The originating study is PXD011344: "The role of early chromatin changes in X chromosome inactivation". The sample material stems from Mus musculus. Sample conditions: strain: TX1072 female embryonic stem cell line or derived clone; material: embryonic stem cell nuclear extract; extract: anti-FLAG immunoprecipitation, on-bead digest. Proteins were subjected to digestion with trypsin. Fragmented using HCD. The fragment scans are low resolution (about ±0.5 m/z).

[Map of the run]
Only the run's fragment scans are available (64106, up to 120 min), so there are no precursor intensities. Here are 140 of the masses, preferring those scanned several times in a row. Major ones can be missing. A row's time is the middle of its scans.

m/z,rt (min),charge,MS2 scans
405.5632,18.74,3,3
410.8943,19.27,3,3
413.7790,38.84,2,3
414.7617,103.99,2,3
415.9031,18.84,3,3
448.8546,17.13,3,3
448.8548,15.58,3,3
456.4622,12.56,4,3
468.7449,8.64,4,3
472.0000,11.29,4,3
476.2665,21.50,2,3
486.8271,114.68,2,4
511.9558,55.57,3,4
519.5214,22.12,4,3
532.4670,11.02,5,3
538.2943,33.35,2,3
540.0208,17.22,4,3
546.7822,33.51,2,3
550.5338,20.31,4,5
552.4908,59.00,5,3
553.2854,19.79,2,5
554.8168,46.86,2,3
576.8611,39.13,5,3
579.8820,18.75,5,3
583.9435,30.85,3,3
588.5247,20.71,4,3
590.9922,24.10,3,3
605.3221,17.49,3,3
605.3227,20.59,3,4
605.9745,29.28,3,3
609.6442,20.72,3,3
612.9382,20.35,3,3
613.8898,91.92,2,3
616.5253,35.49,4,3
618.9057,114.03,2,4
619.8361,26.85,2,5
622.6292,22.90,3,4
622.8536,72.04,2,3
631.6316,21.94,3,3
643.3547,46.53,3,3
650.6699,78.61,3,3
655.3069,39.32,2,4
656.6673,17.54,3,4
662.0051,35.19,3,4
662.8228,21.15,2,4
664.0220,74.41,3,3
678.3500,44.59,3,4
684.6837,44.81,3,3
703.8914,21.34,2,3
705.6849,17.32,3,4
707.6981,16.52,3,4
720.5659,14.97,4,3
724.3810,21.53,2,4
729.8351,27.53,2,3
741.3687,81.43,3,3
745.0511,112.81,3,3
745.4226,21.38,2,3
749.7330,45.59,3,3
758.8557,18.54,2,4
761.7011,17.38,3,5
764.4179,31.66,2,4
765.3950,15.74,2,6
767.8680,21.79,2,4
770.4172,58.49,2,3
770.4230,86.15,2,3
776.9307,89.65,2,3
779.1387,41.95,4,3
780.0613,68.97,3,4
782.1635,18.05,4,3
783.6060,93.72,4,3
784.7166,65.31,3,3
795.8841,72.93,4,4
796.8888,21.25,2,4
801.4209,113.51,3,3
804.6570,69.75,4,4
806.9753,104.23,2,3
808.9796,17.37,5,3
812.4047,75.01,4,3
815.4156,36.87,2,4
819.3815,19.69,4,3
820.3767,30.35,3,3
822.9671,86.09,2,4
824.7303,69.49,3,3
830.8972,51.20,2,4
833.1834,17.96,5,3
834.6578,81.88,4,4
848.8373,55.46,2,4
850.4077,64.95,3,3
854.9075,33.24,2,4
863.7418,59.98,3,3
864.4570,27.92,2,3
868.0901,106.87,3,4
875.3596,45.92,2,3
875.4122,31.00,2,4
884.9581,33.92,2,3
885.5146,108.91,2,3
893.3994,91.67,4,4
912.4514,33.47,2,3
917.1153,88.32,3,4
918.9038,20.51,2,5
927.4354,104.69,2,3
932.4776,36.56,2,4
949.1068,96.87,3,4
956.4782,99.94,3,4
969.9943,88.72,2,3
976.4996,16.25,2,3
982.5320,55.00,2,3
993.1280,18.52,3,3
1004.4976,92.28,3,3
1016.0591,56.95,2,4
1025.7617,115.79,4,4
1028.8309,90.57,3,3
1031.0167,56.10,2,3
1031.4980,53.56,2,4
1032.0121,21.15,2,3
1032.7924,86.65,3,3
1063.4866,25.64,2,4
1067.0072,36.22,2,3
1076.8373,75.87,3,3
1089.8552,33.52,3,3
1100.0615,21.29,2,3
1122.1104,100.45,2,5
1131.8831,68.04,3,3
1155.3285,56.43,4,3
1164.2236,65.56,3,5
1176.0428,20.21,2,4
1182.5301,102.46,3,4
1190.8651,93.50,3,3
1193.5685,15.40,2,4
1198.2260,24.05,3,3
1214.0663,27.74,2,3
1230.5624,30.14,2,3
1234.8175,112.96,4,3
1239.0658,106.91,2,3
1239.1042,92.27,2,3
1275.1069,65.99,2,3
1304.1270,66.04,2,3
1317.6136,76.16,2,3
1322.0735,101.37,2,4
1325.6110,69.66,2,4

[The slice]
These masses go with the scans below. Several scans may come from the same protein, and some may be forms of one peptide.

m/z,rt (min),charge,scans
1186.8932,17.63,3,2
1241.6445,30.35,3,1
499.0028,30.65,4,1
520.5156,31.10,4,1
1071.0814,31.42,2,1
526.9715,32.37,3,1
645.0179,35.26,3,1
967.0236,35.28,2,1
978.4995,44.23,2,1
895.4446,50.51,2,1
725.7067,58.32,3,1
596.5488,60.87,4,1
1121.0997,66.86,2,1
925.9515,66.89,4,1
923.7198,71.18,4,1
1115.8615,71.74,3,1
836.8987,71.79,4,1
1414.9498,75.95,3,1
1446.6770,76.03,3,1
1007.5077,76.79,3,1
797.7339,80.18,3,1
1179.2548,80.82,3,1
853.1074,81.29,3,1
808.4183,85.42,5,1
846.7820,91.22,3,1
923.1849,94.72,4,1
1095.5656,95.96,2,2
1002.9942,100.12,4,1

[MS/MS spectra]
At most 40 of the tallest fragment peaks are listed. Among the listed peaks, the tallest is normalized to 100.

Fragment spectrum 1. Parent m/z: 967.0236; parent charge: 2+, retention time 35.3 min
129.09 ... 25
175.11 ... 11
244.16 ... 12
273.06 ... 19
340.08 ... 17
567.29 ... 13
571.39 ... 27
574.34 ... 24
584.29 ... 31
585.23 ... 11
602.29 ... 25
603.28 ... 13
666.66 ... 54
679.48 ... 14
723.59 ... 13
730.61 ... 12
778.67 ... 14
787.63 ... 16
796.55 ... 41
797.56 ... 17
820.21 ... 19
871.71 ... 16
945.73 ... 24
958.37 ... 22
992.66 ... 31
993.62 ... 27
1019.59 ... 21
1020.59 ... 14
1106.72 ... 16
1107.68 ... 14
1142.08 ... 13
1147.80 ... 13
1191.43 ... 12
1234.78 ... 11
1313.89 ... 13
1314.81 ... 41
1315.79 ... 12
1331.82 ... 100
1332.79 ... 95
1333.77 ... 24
Proposed sequence: GTSDQLPGANPVPKPEVVK (0.90)
Explained peaks: 571.39 (y5), 796.55 (y7), 992.66 (y9), 1106.72 (y10), 1234.78 (y12), 1331.82 (y13), 666.66 (y13^2+), 602.29 (b6), 730.61 (b15^2+), 129.09 (y1-18), 1313.89 (y13-18), 1314.81 (y13-17), 584.29 (b6-18), 574.34 (a6), 958.37 (precursor-18^2+), 797.56 (y7 isotope), 1107.68 (y10 isotope), 1315.79 (y13-17 isotope), 1332.79 (y13 isotope)

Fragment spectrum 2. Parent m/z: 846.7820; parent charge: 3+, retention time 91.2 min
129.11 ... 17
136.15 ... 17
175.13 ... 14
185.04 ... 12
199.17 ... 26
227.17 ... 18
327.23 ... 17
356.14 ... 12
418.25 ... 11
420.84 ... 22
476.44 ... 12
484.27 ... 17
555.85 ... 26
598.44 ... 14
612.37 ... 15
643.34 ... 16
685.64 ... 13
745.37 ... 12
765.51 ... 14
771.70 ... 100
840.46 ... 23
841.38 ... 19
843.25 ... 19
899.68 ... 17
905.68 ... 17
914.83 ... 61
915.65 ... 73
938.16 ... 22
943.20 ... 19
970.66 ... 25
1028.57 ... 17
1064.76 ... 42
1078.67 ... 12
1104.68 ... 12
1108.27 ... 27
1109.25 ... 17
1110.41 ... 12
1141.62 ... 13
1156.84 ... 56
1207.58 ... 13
Proposed sequence: LLPSGLEPDQPLHLDVEGGPLWR (0.90)
Explained peaks: 175.13 (y1), 1028.57 (y9), 1141.62 (y10), 745.37 (y13^2+), 914.83 (y16^2+), 1064.76 (y19^2+), 1108.27 (y20^2+), 1156.84 (y21^2+), 771.70 (y21^3+), 227.17 (b2), 970.66 (y17-18^2+), 199.17 (a2)

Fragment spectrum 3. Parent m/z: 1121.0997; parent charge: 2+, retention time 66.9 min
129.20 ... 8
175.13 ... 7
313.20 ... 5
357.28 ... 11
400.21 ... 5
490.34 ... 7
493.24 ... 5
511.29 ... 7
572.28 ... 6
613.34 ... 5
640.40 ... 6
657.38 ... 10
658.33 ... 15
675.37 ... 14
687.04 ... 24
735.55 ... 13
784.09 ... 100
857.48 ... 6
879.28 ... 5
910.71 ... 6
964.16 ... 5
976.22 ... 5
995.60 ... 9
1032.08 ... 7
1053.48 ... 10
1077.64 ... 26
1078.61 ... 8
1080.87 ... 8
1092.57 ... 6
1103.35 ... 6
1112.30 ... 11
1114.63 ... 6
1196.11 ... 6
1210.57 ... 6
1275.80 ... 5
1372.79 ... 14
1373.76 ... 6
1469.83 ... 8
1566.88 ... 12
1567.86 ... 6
Proposed sequence: QIASQFPPPPTPPPVDSQPLK (0.99)
Explained peaks: 357.28 (y3), 572.28 (y5), 1077.64 (y10), 1275.80 (y12), 1372.79 (y13), 687.04 (y13^2+), 1469.83 (y14), 735.55 (y14^2+), 1566.88 (y15), 784.09 (y15^2+), 857.48 (y16^2+), 313.20 (b3), 400.21 (b4), 675.37 (b6), 129.20 (y1-18), 511.29 (b5-17), 657.38 (b6-18), 658.33 (b6-17), 1112.30 (precursor-18^2+), 1078.61 (y10 isotope), 1373.76 (y13 isotope), 1567.86 (y15 isotope)

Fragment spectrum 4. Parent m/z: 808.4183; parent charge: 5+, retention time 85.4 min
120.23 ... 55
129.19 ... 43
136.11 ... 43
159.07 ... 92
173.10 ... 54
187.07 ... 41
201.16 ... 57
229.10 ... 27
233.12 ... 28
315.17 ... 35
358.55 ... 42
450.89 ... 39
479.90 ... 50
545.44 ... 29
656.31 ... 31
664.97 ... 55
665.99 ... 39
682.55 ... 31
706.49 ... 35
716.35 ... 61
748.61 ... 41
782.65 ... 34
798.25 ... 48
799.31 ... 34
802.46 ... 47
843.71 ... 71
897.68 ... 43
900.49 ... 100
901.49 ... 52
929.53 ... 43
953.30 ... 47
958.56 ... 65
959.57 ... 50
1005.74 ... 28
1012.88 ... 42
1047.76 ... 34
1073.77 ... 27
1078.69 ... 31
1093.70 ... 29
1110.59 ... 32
Proposed sequence: SLNFTEIPVPLHDGHITGVPKVPPYPPSFPSPSEPMR at M+1 (0.90)
Explained peaks: 716.35 (y6), 900.49 (y8), 450.89 (y8^2+), 1047.76 (y9), 201.16 (b2), 315.17 (b3), 545.44 (b5-18), 173.10 (a2), 1005.74 (y18^2+ or b19-18^2+), 120.23 (imm F), 136.11 (imm Y), 901.49 (y8 isotope)

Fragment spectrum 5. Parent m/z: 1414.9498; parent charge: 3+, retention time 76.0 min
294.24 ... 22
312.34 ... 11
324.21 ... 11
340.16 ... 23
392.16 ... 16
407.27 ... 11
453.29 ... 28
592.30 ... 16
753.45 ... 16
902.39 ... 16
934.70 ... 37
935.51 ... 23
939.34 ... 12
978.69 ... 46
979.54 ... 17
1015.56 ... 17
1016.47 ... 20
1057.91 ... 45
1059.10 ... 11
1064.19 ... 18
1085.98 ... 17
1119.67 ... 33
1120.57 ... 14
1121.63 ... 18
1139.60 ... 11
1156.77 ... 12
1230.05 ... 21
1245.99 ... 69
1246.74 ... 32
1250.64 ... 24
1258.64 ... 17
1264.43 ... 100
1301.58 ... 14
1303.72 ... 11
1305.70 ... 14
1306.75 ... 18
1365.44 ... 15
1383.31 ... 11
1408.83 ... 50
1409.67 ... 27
Proposed sequence: EPLLPPDDDTRDNVYYYDEEGGGEEDQDFDLSQLHR at M+1 (0.40)
Explained peaks: 753.45 (y6), 1015.56 (y8), 1258.64 (y10), 1301.58 (y33^3+), 340.16 (b3), 453.29 (b4), 324.21 (b6^2+), 294.24 (y2-18), 407.27 (y3-18), 312.34 (y2 or a3), 1408.83 (precursor-18^3+)

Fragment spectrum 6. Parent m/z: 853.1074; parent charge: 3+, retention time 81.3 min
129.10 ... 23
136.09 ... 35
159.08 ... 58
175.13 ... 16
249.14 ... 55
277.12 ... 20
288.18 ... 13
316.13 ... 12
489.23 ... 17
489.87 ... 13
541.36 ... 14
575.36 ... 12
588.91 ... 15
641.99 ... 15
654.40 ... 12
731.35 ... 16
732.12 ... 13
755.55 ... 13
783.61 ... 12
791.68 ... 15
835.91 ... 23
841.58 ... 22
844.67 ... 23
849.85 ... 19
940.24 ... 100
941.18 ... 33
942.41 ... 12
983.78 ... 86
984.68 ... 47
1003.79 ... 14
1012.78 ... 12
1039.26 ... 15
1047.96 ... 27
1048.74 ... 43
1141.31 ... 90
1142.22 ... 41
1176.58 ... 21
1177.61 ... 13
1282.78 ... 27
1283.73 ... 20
Proposed sequence: YLWESPSLAVEPWKNSEGIPVR (0.90)
Explained peaks: 175.13 (y1), 541.36 (y5), 1282.78 (y11), 641.99 (y11^2+), 791.68 (y14^2+), 940.24 (y17^2+), 983.78 (y18^2+), 1047.96 (y19^2+), 1141.31 (y20^2+), 277.12 (b2), 1039.26 (y19-18^2+), 249.14 (a2), 136.09 (imm Y), 159.08 (imm W), 1283.73 (y11 isotope)

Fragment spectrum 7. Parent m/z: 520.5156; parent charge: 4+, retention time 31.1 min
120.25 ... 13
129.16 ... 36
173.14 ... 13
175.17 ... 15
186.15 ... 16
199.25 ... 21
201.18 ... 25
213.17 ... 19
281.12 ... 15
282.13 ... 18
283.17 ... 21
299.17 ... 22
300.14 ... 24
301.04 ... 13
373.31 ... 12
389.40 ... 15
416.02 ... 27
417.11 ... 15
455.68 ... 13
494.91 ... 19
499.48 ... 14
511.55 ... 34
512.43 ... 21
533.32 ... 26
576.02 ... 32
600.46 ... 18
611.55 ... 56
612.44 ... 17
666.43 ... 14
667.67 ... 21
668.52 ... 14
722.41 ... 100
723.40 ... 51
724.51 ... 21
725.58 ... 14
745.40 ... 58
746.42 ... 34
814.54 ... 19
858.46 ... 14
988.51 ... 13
Proposed sequence: FRQTPDLAENGKPWTYR (0.99)
Explained peaks: 175.17 (y1), 722.41 (y5), 511.55 (y8^2+), 576.02 (y9^2+), 611.55 (y10^2+), 533.32 (b4), 745.40 (b6), 373.31 (b6^2+), 858.46 (b7), 120.25 (imm F), 723.40 (y5 isotope), 746.42 (b6 isotope)

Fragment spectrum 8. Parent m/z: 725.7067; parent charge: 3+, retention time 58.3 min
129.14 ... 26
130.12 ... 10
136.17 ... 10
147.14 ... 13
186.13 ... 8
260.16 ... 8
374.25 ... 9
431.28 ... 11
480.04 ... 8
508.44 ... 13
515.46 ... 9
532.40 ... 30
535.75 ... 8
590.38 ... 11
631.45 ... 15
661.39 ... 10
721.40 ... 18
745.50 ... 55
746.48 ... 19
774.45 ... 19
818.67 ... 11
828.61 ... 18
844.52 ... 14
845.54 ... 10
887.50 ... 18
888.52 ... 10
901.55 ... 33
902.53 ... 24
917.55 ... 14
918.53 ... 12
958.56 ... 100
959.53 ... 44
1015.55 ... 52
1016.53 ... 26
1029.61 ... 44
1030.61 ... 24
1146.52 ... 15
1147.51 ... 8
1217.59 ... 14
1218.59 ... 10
Proposed sequence: TKSNDDLLAGMAGGVNVTNGIK (0.99)
Explained peaks: 147.14 (y1), 260.16 (y2), 532.40 (y5), 631.45 (y6), 745.50 (y7), 844.52 (y8), 901.55 (y9), 1029.61 (y11), 515.46 (y11^2+), 661.39 (b6), 774.45 (b7), 887.50 (b8), 1015.55 (b10), 508.44 (b10^2+), 1146.52 (b11), 129.14 (y1-18), 431.28 (y4 or b4), 480.04 (y10^2+ or b9^2+), 958.56 (y10 or b9), 1217.59 (b12 or y13), 746.48 (y7 isotope), 888.52 (b8 isotope), 902.53 (y9 isotope), 1016.53 (b10 isotope), 1030.61 (y11 isotope), 1147.51 (b11 isotope)

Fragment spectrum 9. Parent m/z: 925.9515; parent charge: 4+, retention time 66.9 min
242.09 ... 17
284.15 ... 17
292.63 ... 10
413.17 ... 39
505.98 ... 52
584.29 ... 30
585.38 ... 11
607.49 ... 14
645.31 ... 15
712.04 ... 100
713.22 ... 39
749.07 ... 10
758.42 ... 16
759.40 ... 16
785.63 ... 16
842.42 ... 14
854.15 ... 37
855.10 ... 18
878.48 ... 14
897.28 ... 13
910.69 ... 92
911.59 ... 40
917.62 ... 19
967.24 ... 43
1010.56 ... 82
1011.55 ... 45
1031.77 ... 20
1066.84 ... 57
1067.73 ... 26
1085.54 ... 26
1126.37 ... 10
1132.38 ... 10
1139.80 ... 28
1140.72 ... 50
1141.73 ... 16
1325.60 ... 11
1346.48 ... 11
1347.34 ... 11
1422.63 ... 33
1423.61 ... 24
Proposed sequence: VECEGLHSETPKADPLILQAFPGEEPAEEPQSPR (0.90)
Explained peaks: 584.29 (y5), 292.63 (y5^2+), 842.42 (y7), 1010.56 (y9), 505.98 (y9^2+), 1325.60 (y12), 1422.63 (y13), 712.04 (y13^2+), 785.63 (y14^2+), 1085.54 (b10), 749.07 (b14^2+), 854.15 (b16^2+), 910.69 (b17^2+), 607.49 (b17^3+), 967.24 (b18^2+), 645.31 (b18^3+), 1066.84 (b20^2+), 1346.48 (b25^2+), 1139.80 (y10 or b21^2+), 585.38 (y5 isotope), 1011.55 (y9 isotope)

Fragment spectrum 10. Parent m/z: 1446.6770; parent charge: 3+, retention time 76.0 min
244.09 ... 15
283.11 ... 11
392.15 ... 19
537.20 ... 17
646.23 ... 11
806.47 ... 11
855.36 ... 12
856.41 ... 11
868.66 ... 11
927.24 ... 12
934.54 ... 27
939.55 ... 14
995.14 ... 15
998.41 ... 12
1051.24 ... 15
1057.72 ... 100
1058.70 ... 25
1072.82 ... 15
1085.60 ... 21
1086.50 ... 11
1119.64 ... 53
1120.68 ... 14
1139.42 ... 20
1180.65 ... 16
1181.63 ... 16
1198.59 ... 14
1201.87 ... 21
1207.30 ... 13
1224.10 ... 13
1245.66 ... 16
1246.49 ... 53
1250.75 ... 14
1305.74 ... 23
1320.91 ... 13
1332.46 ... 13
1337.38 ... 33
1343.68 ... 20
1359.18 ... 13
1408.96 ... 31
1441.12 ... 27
Proposed sequence: EGAAHAFAQYNMDQFTPVKIEGYDDQVLITEHGDLGNSR at M+1 (0.45); EGAAHAFAQYNMDQFTPVKIEGYDDQ[+0.9840]VLITEHGDLGNSR (0.05)
Explained peaks (first sequence): 855.36 (y8), 1085.60 (y10), 1198.59 (y11), 995.14 (y18^2+), 1337.38 (y35^3+), 537.20 (b6), 646.23 (b12^2+), 1207.30 (b32^3+), 244.09 (y2-18), 1086.50 (y10 isotope)

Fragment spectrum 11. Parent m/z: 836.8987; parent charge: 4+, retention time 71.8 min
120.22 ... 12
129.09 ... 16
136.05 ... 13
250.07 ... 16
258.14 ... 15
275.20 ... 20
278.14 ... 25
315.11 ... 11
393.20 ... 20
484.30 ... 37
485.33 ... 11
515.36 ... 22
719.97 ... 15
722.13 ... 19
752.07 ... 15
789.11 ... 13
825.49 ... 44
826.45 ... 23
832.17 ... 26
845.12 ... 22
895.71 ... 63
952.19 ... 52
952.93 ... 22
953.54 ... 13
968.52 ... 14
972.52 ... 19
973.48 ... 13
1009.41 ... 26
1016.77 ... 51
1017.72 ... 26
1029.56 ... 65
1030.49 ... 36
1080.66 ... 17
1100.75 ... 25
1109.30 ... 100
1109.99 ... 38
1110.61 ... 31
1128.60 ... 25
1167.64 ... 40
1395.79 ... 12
Proposed sequence: RVEVPEDFGVGQEITSYTAREPDTFMDQK (0.99)
Explained peaks: 275.20 (y2), 1110.61 (y9), 719.97 (y12^2+), 845.12 (y14^2+), 895.71 (y15^2+), 952.19 (y16^2+), 1016.77 (y17^2+), 1080.66 (y18^2+), 1109.30 (y19^2+), 484.30 (b4), 825.49 (b7), 972.52 (b8), 1029.56 (b9), 515.36 (b9^2+), 1128.60 (b10), 722.13 (b13^2+), 789.11 (b21^3+), 258.14 (y2-17), 1167.64 (b11-18), 120.22 (imm F), 136.05 (imm Y), 485.33 (b4 isotope), 826.45 (b7 isotope), 973.48 (b8 isotope), 1030.49 (b9 isotope)

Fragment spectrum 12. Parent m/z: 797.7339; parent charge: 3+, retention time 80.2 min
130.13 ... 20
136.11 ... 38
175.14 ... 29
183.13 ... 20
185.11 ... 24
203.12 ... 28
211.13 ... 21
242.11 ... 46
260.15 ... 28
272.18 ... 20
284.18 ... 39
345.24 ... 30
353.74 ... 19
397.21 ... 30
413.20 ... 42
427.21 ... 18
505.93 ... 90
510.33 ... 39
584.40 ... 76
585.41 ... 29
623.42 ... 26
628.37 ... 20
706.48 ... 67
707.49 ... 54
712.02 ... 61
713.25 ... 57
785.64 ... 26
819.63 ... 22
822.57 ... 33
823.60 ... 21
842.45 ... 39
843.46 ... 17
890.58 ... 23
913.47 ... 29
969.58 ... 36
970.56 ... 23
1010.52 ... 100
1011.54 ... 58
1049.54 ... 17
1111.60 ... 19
Compared with scan 9, the neutral mass is about 1309.60 Da lighter. Shared peaks include scan 9's y5, y7, y9, y9^2+, y13^2+ and y14^2+.
Proposed sequence: ADPLILQAFPGEEPAEEPQSPR (0.99)
Explained peaks: 175.14 (y1), 272.18 (y2), 584.40 (y5), 842.45 (y7), 913.47 (y8), 1010.52 (y9), 505.93 (y9^2+), 712.02 (y13^2+), 785.64 (y14^2+), 284.18 (b3), 397.21 (b4), 510.33 (b5), 623.42 (b6), 822.57 (b8), 969.58 (b9), 1049.54 (b10-17), 585.41 (y5 isotope), 823.60 (b8 isotope), 843.46 (y7 isotope), 970.56 (b9 isotope), 1011.54 (y9 isotope)

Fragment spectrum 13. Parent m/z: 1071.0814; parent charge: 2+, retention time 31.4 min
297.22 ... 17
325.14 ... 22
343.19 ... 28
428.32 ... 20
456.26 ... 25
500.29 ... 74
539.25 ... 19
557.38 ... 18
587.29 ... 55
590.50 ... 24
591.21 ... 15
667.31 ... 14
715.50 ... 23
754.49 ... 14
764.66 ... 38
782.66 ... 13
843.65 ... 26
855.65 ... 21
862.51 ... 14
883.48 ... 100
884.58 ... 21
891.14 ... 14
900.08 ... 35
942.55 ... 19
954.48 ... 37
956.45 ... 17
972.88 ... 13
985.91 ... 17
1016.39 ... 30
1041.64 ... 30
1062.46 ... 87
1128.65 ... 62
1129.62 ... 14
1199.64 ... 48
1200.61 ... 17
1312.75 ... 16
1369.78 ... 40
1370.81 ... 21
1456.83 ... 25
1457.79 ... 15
Proposed sequence: AASLLTQSGLASSAPAKSPGAQK (0.99)
Explained peaks: 500.29 (y5), 587.29 (y6), 715.50 (y7), 883.48 (y9), 954.48 (y10), 1041.64 (y11), 1128.65 (y12), 1199.64 (y13), 1312.75 (y14), 1369.78 (y15), 1456.83 (y16), 843.65 (y18^2+), 900.08 (y19^2+), 956.45 (y20^2+), 343.19 (b4), 456.26 (b5), 557.38 (b6), 942.55 (b10), 891.14 (y19-18^2+), 325.14 (b4-18), 539.25 (b6-18), 667.31 (b7-18), 754.49 (b8-18), 428.32 (a5), 1062.46 (precursor-18^2+), 884.58 (y9 isotope), 1129.62 (y12 isotope), 1200.61 (y13 isotope), 1370.81 (y15 isotope), 1457.79 (y16 isotope)

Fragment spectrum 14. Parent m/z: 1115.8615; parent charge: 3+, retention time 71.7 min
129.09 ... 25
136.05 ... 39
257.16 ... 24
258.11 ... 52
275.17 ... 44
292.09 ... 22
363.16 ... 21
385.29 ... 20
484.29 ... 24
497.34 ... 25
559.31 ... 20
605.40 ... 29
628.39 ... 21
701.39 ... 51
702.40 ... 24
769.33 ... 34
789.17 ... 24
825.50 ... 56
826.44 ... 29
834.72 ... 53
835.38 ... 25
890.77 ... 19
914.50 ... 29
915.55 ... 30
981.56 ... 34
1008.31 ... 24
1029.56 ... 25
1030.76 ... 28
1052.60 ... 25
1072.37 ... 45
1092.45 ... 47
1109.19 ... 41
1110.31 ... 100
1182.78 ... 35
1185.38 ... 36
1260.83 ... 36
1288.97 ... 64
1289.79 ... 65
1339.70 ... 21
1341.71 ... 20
Proposed sequence: RVEVPEDFGVGQEITSYTAREPDTFMDQK at M+1 (0.70); RVEVPEDFGVGQ[+0.9840]EITSYTAREPDTFMDQK (0.15)
Explained peaks (first sequence): 275.17 (y2), 769.33 (y6), 981.56 (y8), 1110.31 (y9), 1109.19 (y19^2+), 1260.83 (y22^2+), 1030.76 (y27^3+), 385.29 (b3), 484.29 (b4), 825.50 (b7), 1029.56 (b9), 1185.38 (b11), 1182.78 (b21^2+), 1288.97 (b23^2+), 257.16 (y2-18), 136.05 (imm Y), 826.44 (b7 isotope)

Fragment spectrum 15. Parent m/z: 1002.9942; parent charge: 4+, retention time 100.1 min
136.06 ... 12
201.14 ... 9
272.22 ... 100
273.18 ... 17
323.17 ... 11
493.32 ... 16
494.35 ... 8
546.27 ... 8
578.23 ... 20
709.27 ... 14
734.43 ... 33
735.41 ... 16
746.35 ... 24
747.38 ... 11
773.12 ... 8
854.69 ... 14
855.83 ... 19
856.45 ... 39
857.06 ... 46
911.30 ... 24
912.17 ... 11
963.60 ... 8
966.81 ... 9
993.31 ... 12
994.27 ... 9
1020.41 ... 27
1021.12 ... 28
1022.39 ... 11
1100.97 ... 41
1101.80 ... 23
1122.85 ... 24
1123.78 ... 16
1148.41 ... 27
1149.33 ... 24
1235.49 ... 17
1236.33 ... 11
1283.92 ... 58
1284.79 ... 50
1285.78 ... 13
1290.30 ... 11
Proposed sequence: DLYDAMPGSPPQGLPPQPYPIATHGGSIQYIPFDDPR at M+1 (0.70); DLYDAMPGSPPQGLPPQPYPIATHGGSIQ[+0.9840]YIPFDDPR (0.15)
Explained peaks (first sequence): 272.22 (y2), 746.35 (y6), 1022.39 (y8), 1122.85 (y20^2+), 1235.49 (y22^2+), 1283.92 (y23^2+), 856.45 (y23^3+), 1020.41 (y28^3+), 1100.97 (y31^3+), 578.23 (b5), 709.27 (b6), 201.14 (a2), 136.06 (imm Y), 747.38 (y6 isotope)

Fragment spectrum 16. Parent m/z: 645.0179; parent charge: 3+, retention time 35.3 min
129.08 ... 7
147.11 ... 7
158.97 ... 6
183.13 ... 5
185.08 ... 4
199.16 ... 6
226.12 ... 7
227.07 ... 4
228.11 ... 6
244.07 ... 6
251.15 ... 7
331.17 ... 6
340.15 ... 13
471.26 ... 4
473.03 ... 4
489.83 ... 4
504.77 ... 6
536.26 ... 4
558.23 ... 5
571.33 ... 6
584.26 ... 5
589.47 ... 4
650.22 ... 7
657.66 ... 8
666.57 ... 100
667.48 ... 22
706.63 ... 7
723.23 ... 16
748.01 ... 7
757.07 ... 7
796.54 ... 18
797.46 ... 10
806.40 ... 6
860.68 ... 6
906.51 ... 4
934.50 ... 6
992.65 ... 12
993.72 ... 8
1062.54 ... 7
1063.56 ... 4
Same neutral mass as scan 1, at another charge and at about the same time. Recurring here: that scan's y5, y7, y9 and y13^2+.
Proposed sequence: GTSDQLPGANPVPKPEVVK (0.90)
Explained peaks: 147.11 (y1), 571.33 (y5), 796.54 (y7), 992.65 (y9), 589.47 (y11^2+), 666.57 (y13^2+), 723.23 (y14^2+), 158.97 (b2), 129.08 (y1-18), 584.26 (b6-18), 797.46 (y7 isotope), 993.72 (y9 isotope)

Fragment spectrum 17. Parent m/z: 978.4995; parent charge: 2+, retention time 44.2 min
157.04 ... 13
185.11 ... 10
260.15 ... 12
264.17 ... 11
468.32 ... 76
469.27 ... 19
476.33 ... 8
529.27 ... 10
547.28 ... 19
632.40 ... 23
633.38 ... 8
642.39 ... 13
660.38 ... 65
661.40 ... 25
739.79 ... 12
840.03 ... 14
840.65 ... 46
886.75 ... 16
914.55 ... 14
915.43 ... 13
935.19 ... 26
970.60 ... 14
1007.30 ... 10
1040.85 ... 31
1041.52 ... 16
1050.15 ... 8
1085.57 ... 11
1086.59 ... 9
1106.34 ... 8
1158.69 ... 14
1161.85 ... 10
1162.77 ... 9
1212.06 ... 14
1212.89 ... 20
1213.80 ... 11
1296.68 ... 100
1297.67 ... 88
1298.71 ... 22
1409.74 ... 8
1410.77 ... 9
Proposed sequence: SPPQHIPNPYLEDPVPR (0.90)
Explained peaks: 468.32 (y4), 1085.57 (y9), 1296.68 (y11), 1409.74 (y12), 886.75 (y15^2+), 935.19 (y16^2+), 185.11 (b2), 547.28 (b5), 660.38 (b6), 264.17 (b3-18), 529.27 (b5-18), 642.39 (b6-18), 632.40 (a6), 157.04 (a2 or y1-18), 469.27 (y4 isotope), 661.40 (b6 isotope), 1086.59 (y9 isotope), 1297.67 (y11 isotope), 1410.77 (y12 isotope)

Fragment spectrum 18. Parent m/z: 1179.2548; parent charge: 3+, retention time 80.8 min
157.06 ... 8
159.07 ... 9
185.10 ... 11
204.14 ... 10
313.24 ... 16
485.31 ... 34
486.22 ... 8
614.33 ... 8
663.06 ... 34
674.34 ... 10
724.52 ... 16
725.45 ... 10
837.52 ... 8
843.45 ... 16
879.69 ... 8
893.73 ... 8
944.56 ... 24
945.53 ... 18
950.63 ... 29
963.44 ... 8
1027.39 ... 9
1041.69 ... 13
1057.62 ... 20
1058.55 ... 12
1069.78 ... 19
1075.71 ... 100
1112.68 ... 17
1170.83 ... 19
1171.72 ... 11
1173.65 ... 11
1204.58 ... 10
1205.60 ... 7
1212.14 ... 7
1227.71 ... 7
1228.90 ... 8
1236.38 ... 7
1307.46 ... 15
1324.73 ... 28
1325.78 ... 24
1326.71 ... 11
Proposed sequence: LAQPPEFYEEAKLDDTSYNPGLLTTQEPAIGK (0.90)
Explained peaks: 204.14 (y2), 159.07 (y3^2+), 485.31 (y5), 614.33 (y6), 843.45 (y8), 944.56 (y9), 1057.62 (y10), 1170.83 (y11), 1227.71 (y12), 1324.73 (y13), 663.06 (y13^2+), 185.10 (b2), 313.24 (b3), 1204.58 (b10), 1173.65 (precursor-18^3+), 486.22 (y5 isotope), 945.53 (y9 isotope), 1171.72 (y11 isotope), 1205.60 (b10 isotope), 1325.78 (y13 isotope)

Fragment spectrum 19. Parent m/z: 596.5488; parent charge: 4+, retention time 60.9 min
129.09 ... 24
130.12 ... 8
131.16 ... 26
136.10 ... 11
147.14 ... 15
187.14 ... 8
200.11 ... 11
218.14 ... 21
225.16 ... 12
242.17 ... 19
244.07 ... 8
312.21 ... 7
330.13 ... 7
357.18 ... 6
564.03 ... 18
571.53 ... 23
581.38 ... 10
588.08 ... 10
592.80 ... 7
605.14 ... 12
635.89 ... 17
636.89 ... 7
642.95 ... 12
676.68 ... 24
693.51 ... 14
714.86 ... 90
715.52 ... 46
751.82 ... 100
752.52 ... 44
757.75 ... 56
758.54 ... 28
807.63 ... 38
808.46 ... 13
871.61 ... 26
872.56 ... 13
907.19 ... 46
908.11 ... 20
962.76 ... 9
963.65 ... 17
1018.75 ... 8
Proposed sequence: LQDTIAKVEDEYRAFQEEAK (0.99)
Explained peaks: 147.14 (y1), 218.14 (y2), 635.89 (y10^2+), 693.51 (y11^2+), 807.63 (y13^2+), 871.61 (y14^2+), 581.38 (y14^3+), 907.19 (y15^2+), 605.14 (y15^3+), 963.65 (y16^2+), 642.95 (y16^3+), 676.68 (y17^3+), 714.86 (y18^3+), 242.17 (b2), 357.18 (b3), 129.09 (y1-18), 200.11 (y2-18), 330.13 (y3-17), 225.16 (b2-17), 752.52 (b7-18), 571.53 (y9^2+ or b5), 757.75 (y12^2+ or y19^3+), 136.10 (imm Y)

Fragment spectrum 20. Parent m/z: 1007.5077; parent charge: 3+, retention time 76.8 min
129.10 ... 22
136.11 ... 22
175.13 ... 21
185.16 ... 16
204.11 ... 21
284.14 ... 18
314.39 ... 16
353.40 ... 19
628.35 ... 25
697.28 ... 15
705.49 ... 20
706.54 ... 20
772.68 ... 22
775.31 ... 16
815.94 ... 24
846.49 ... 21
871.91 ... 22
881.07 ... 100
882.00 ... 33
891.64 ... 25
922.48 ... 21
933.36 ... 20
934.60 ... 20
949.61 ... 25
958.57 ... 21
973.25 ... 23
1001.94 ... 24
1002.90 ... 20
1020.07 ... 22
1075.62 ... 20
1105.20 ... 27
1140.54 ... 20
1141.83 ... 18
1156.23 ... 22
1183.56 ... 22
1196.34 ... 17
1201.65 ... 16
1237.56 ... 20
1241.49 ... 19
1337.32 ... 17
Proposed sequence: QSVVPSQSLMTTPPASPQSFGSGSLSINSK at M+1 (0.60)
Explained peaks: 949.61 (y10), 1183.56 (y12), 881.07 (y18^2+), 129.10 (y1-18), 871.91 (y18-18^2+), 922.48 (y19-18^2+), 1140.54 (b11-18), 1241.49 (b12-18)

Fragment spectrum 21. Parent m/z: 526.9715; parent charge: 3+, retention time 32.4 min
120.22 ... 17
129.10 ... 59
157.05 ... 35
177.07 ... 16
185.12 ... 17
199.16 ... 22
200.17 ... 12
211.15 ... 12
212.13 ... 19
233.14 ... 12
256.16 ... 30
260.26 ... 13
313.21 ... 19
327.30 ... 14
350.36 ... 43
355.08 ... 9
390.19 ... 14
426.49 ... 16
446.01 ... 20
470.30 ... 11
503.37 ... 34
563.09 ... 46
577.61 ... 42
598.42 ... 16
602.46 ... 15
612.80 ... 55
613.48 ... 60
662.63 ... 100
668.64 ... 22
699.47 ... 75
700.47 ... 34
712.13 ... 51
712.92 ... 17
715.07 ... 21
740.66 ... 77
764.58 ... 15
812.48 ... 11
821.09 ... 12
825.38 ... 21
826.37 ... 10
Proposed sequence: GVSPNPSKIPVLSQR (0.99)
Explained peaks: 390.19 (y3), 503.37 (y4), 602.46 (y5), 699.47 (y6), 350.36 (y6^2+), 812.48 (y7), 563.09 (y10^2+), 668.64 (y12^2+), 712.13 (y13^2+), 157.05 (b2), 129.10 (a2), 313.21 (a4), 700.47 (y6 isotope)

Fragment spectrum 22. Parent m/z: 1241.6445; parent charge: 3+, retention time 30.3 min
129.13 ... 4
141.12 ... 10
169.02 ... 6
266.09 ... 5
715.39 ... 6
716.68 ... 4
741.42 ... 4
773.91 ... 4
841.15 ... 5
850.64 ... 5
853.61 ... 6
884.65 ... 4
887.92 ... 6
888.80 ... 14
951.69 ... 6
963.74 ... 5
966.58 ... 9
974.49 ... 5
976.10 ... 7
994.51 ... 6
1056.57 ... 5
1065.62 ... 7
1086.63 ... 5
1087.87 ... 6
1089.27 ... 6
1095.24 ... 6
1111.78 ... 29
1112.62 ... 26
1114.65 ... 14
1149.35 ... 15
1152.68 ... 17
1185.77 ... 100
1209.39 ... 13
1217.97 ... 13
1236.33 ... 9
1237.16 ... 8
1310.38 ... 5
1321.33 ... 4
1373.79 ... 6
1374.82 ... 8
Proposed sequence: unassigned

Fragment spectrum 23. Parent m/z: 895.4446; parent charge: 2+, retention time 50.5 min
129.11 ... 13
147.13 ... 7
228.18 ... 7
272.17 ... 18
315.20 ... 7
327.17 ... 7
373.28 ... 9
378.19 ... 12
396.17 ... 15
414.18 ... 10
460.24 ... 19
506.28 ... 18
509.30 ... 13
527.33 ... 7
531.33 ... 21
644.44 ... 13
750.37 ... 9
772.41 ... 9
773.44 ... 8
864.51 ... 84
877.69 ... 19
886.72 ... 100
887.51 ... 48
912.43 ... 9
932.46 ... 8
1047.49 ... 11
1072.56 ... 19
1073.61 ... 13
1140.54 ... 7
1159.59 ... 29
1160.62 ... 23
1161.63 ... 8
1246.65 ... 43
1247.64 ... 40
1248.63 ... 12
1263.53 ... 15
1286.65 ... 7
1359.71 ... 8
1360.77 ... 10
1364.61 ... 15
Proposed sequence: QGGTSLSSWNQLASTPR (0.99)
Explained peaks: 272.17 (y2), 373.28 (y3), 460.24 (y4), 531.33 (y5), 644.44 (y6), 772.41 (y7), 1072.56 (y9), 1159.59 (y10), 1246.65 (y11), 1359.71 (y12), 327.17 (b4-17), 414.18 (b5-17), 527.33 (b6-17), 886.72 (precursor-18^2+), 1073.61 (y9 isotope), 1160.62 (y10 isotope), 1247.64 (y11 isotope)

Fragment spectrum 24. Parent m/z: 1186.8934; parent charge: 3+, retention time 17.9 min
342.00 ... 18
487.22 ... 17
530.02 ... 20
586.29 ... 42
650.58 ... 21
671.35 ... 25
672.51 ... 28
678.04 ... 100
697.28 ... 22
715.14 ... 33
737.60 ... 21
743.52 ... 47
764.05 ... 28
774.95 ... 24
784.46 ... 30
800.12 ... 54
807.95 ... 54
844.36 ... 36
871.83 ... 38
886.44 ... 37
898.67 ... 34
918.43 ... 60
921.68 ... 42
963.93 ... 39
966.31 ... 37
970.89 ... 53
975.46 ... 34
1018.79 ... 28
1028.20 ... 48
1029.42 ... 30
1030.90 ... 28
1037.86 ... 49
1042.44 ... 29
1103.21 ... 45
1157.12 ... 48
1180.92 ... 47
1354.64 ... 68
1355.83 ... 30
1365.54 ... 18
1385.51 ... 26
Proposed sequence: SEGTTPEKNAASQQDAVTEGAMPAATGKDQPPSTGK at M+1 (0.55)
Explained peaks: 586.29 (y6), 1354.64 (y14), 678.04 (y14^2+), 743.52 (y15^2+), 871.83 (y18^2+), 1365.54 (b28^2+), 697.28 (y7-17), 764.05 (b15-18^2+), 1028.20 (y31^3+ or b21-18^2+), 1180.92 (precursor-18^3+), 1355.83 (y14 isotope)

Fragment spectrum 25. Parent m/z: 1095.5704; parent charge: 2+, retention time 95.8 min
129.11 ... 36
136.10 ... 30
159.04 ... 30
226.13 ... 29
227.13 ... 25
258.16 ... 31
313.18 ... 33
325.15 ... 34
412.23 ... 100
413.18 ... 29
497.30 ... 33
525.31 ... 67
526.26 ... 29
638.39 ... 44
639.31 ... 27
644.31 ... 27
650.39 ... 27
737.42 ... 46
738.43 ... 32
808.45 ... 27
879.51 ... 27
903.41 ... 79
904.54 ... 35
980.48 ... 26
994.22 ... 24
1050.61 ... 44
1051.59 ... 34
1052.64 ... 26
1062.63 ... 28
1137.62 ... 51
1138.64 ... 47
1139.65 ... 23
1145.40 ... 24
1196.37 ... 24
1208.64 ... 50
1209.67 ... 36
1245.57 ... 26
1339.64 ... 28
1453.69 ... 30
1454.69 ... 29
Proposed sequence: SPQVILVNMASFPECTAAAIK (0.99)
Explained peaks: 903.41 (y9), 1050.61 (y10), 1137.62 (y11), 1208.64 (y12), 1339.64 (y13), 1453.69 (y14), 313.18 (b3), 412.23 (b4), 525.31 (b5), 638.39 (b6), 737.42 (b7), 129.11 (y1-18), 497.30 (a5), 413.18 (b4 isotope), 526.26 (b5 isotope), 904.54 (y9 isotope), 1051.59 (y10 isotope), 1209.67 (y12 isotope), 1454.69 (y14 isotope)

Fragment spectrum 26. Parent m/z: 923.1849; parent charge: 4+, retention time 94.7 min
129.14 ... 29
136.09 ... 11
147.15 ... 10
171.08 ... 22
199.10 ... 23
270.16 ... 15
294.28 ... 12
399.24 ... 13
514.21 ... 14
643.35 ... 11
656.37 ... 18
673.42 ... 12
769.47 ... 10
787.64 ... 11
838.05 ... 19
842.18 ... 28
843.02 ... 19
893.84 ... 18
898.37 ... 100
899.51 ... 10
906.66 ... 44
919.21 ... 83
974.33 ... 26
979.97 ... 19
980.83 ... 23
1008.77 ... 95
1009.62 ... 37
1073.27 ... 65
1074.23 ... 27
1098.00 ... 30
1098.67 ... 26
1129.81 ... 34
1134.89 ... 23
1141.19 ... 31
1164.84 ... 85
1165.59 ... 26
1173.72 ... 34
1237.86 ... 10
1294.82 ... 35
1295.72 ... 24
Proposed sequence: TPAEDEMSLKNESLEGFEGNEDLQKELSQFFK (0.99)
Explained peaks: 147.15 (y1), 294.28 (y2), 656.37 (y5), 769.47 (y6), 898.37 (y7), 842.18 (y14^2+), 979.97 (y16^2+), 1008.77 (y17^2+), 1073.27 (y18^2+), 1129.81 (y19^2+), 1237.86 (y21^2+), 1294.82 (y22^2+), 1098.00 (y28^3+), 1141.19 (y29^3+), 1164.84 (y30^3+), 199.10 (b2), 270.16 (b3), 399.24 (b4), 514.21 (b5), 643.35 (b6), 974.33 (b9), 673.42 (b12^2+), 838.05 (b15^2+), 129.14 (y1-18), 171.08 (a2), 899.51 (y7 isotope)

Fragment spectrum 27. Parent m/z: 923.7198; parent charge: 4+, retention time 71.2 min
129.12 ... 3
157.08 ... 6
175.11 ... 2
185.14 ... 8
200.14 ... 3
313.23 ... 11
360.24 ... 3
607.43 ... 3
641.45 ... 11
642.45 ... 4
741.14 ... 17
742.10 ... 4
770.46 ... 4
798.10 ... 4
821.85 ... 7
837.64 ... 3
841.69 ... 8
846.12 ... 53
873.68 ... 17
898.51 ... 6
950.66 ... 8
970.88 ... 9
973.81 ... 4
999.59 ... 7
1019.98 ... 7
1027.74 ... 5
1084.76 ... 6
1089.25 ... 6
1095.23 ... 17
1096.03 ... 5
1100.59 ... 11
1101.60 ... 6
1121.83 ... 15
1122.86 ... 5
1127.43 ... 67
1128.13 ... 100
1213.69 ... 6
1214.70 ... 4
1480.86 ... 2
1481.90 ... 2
Relative to scan 18, this peptide measures about 156.11 Da heavier. Recurring here: scan 18's b2 and b3. Moved by the same mass: that scan's y2 to 360.24 (y3 here), y5 to 641.45 (y6 here), y6 to 770.46 (y7 here), y8 to 999.59 (y9 here), y9 to 1100.59 (y10 here).
Proposed sequence: LAQPPEFYEEAKLDDTSYNPGLLTTQEPAIGKR (0.99)
Explained peaks: 175.11 (y1), 360.24 (y3), 641.45 (y6), 770.46 (y7), 898.51 (y8), 999.59 (y9), 1100.59 (y10), 1213.69 (y11), 607.43 (y11^2+), 1480.86 (y14), 741.14 (y14^2+), 798.10 (y15^2+), 973.81 (y18^2+), 970.88 (y26^3+), 1095.23 (y29^3+), 1127.43 (y30^3+), 185.14 (b2), 313.23 (b3), 642.45 (y6 isotope), 1101.60 (y10 isotope), 1214.70 (y11 isotope), 1481.90 (y14 isotope)

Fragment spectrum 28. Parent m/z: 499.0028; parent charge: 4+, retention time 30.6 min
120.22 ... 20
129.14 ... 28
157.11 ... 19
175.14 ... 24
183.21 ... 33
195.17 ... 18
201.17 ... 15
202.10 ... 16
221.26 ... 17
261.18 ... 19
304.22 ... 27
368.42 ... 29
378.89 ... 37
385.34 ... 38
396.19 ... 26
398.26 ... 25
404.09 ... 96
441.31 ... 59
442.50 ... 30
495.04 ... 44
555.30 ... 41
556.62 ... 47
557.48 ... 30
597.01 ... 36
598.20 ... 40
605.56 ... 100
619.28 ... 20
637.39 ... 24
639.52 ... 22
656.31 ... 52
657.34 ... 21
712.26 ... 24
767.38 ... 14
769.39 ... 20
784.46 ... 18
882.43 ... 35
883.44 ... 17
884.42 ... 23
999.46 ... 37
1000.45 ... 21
Proposed sequence: SNGHIKFPLDDLTNHER (0.99)
Explained peaks: 175.14 (y1), 304.22 (y2), 221.26 (y3^2+), 555.30 (y4), 656.31 (y5), 769.39 (y6), 385.34 (y6^2+), 884.42 (y7), 999.46 (y8), 556.62 (y9^2+), 605.56 (y10^2+), 404.09 (y10^3+), 598.20 (y15^3+), 202.10 (b2), 396.19 (b4), 637.39 (b6), 784.46 (b7), 157.11 (y1-18), 619.28 (b6-18), 767.38 (b7-17), 441.31 (y3 or b8^2+), 120.22 (imm F), 657.34 (y5 isotope), 1000.45 (y8 isotope)

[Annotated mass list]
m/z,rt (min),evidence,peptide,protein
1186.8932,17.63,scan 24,SEGTTPEKNAASQQDAVTEGAMPAATGKDQPPSTGK at M+1 (uncertain),"Mybbp1a, if the peptide is right"
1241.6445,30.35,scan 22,unlabelled,-
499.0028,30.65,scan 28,SNGHIKFPLDDLTNHER,Arhgap11a
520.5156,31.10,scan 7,FRQTPDLAENGKPWTYR,Mybbp1a
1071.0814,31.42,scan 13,AASLLTQSGLASSAPAKSPGAQK,a variant or close relative of Rsl1d1
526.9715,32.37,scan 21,GVSPNPSKIPVLSQR,Troap
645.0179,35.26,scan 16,GTSDQLPGANPVPKPEVVK,Jcad
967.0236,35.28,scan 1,GTSDQLPGANPVPKPEVVK,Jcad
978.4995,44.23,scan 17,SPPQHIPNPYLEDPVPR,Jcad
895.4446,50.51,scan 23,QGGTSLSSWNQLASTPR,Cep68
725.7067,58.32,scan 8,TKSNDDLLAGMAGGVNVTNGIK,Specc1l
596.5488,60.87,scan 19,LQDTIAKVEDEYRAFQEEAK,Specc1l
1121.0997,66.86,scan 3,QIASQFPPPPTPPPVDSQPLK,Raph1
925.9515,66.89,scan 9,VECEGLHSETPKADPLILQAFPGEEPAEEPQSPR,Arhgap11a
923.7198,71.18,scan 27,LAQPPEFYEEAKLDDTSYNPGLLTTQEPAIGKR,Jcad
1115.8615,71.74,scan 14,RVEVPEDFGVGQEITSYTAREPDTFMDQK at M+1 (uncertain),Cdh1
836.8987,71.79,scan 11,RVEVPEDFGVGQEITSYTAREPDTFMDQK,Cdh1
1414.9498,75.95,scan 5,EPLLPPDDDTRDNVYYYDEEGGGEEDQDFDLSQLHR at M+1 (only a guess),"Cdh1, if the peptide is right"
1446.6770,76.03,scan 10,EGAAHAFAQYNMDQFTPVKIEGYDDQVLITEHGDLGNSR at M+1 (only a guess),"Capza1, if the peptide is right"
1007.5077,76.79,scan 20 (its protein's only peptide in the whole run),QSVVPSQSLMTTPPASPQSFGSGSLSINSK at M+1 (uncertain),"Epb41, if the peptide is right (rests on one peptide)"
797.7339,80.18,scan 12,ADPLILQAFPGEEPAEEPQSPR,Arhgap11a
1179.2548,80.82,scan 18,LAQPPEFYEEAKLDDTSYNPGLLTTQEPAIGK,Jcad
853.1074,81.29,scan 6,YLWESPSLAVEPWKNSEGIPVR,Elp1
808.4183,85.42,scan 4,SLNFTEIPVPLHDGHITGVPKVPPYPPSFPSPSEPMR at M+1,Jcad
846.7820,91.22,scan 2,LLPSGLEPDQPLHLDVEGGPLWR,a variant or close relative of Cep68
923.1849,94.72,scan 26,TPAEDEMSLKNESLEGFEGNEDLQKELSQFFK,Alms1
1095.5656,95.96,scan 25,SPQVILVNMASFPECTAAAIK,Mrrf
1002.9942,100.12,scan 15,DLYDAMPGSPPQGLPPQPYPIATHGGSIQYIPFDDPR at M+1 (uncertain),Jcad

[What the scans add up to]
- Scans 1, 4, 15, 16, 17, 18 and 27: 6 peptides of Junctional cadherin 5-associated protein (Jcad, Q5DTX6). These scans cover residues 235-271, 351-367, 397-433, 439-471 and 778-796 of its 1320 residues.
- Scans 2 and 23: 2 peptides of Centrosomal protein of 68 kDa (Cep68, Q8C0D9) or of its close relatives.
- Scans 8 and 19: 2 peptides of Cytospin-A (Specc1l, Q2KN98). These scans cover residues 52-73 and 641-660 of its 1118 residues.
- Scans 9, 12 and 28: 3 peptides of Rho GTPase-activating protein 11A (Arhgap11a, Q80Y19). These scans cover residues 677-710 and 918-934 of its 987 residues.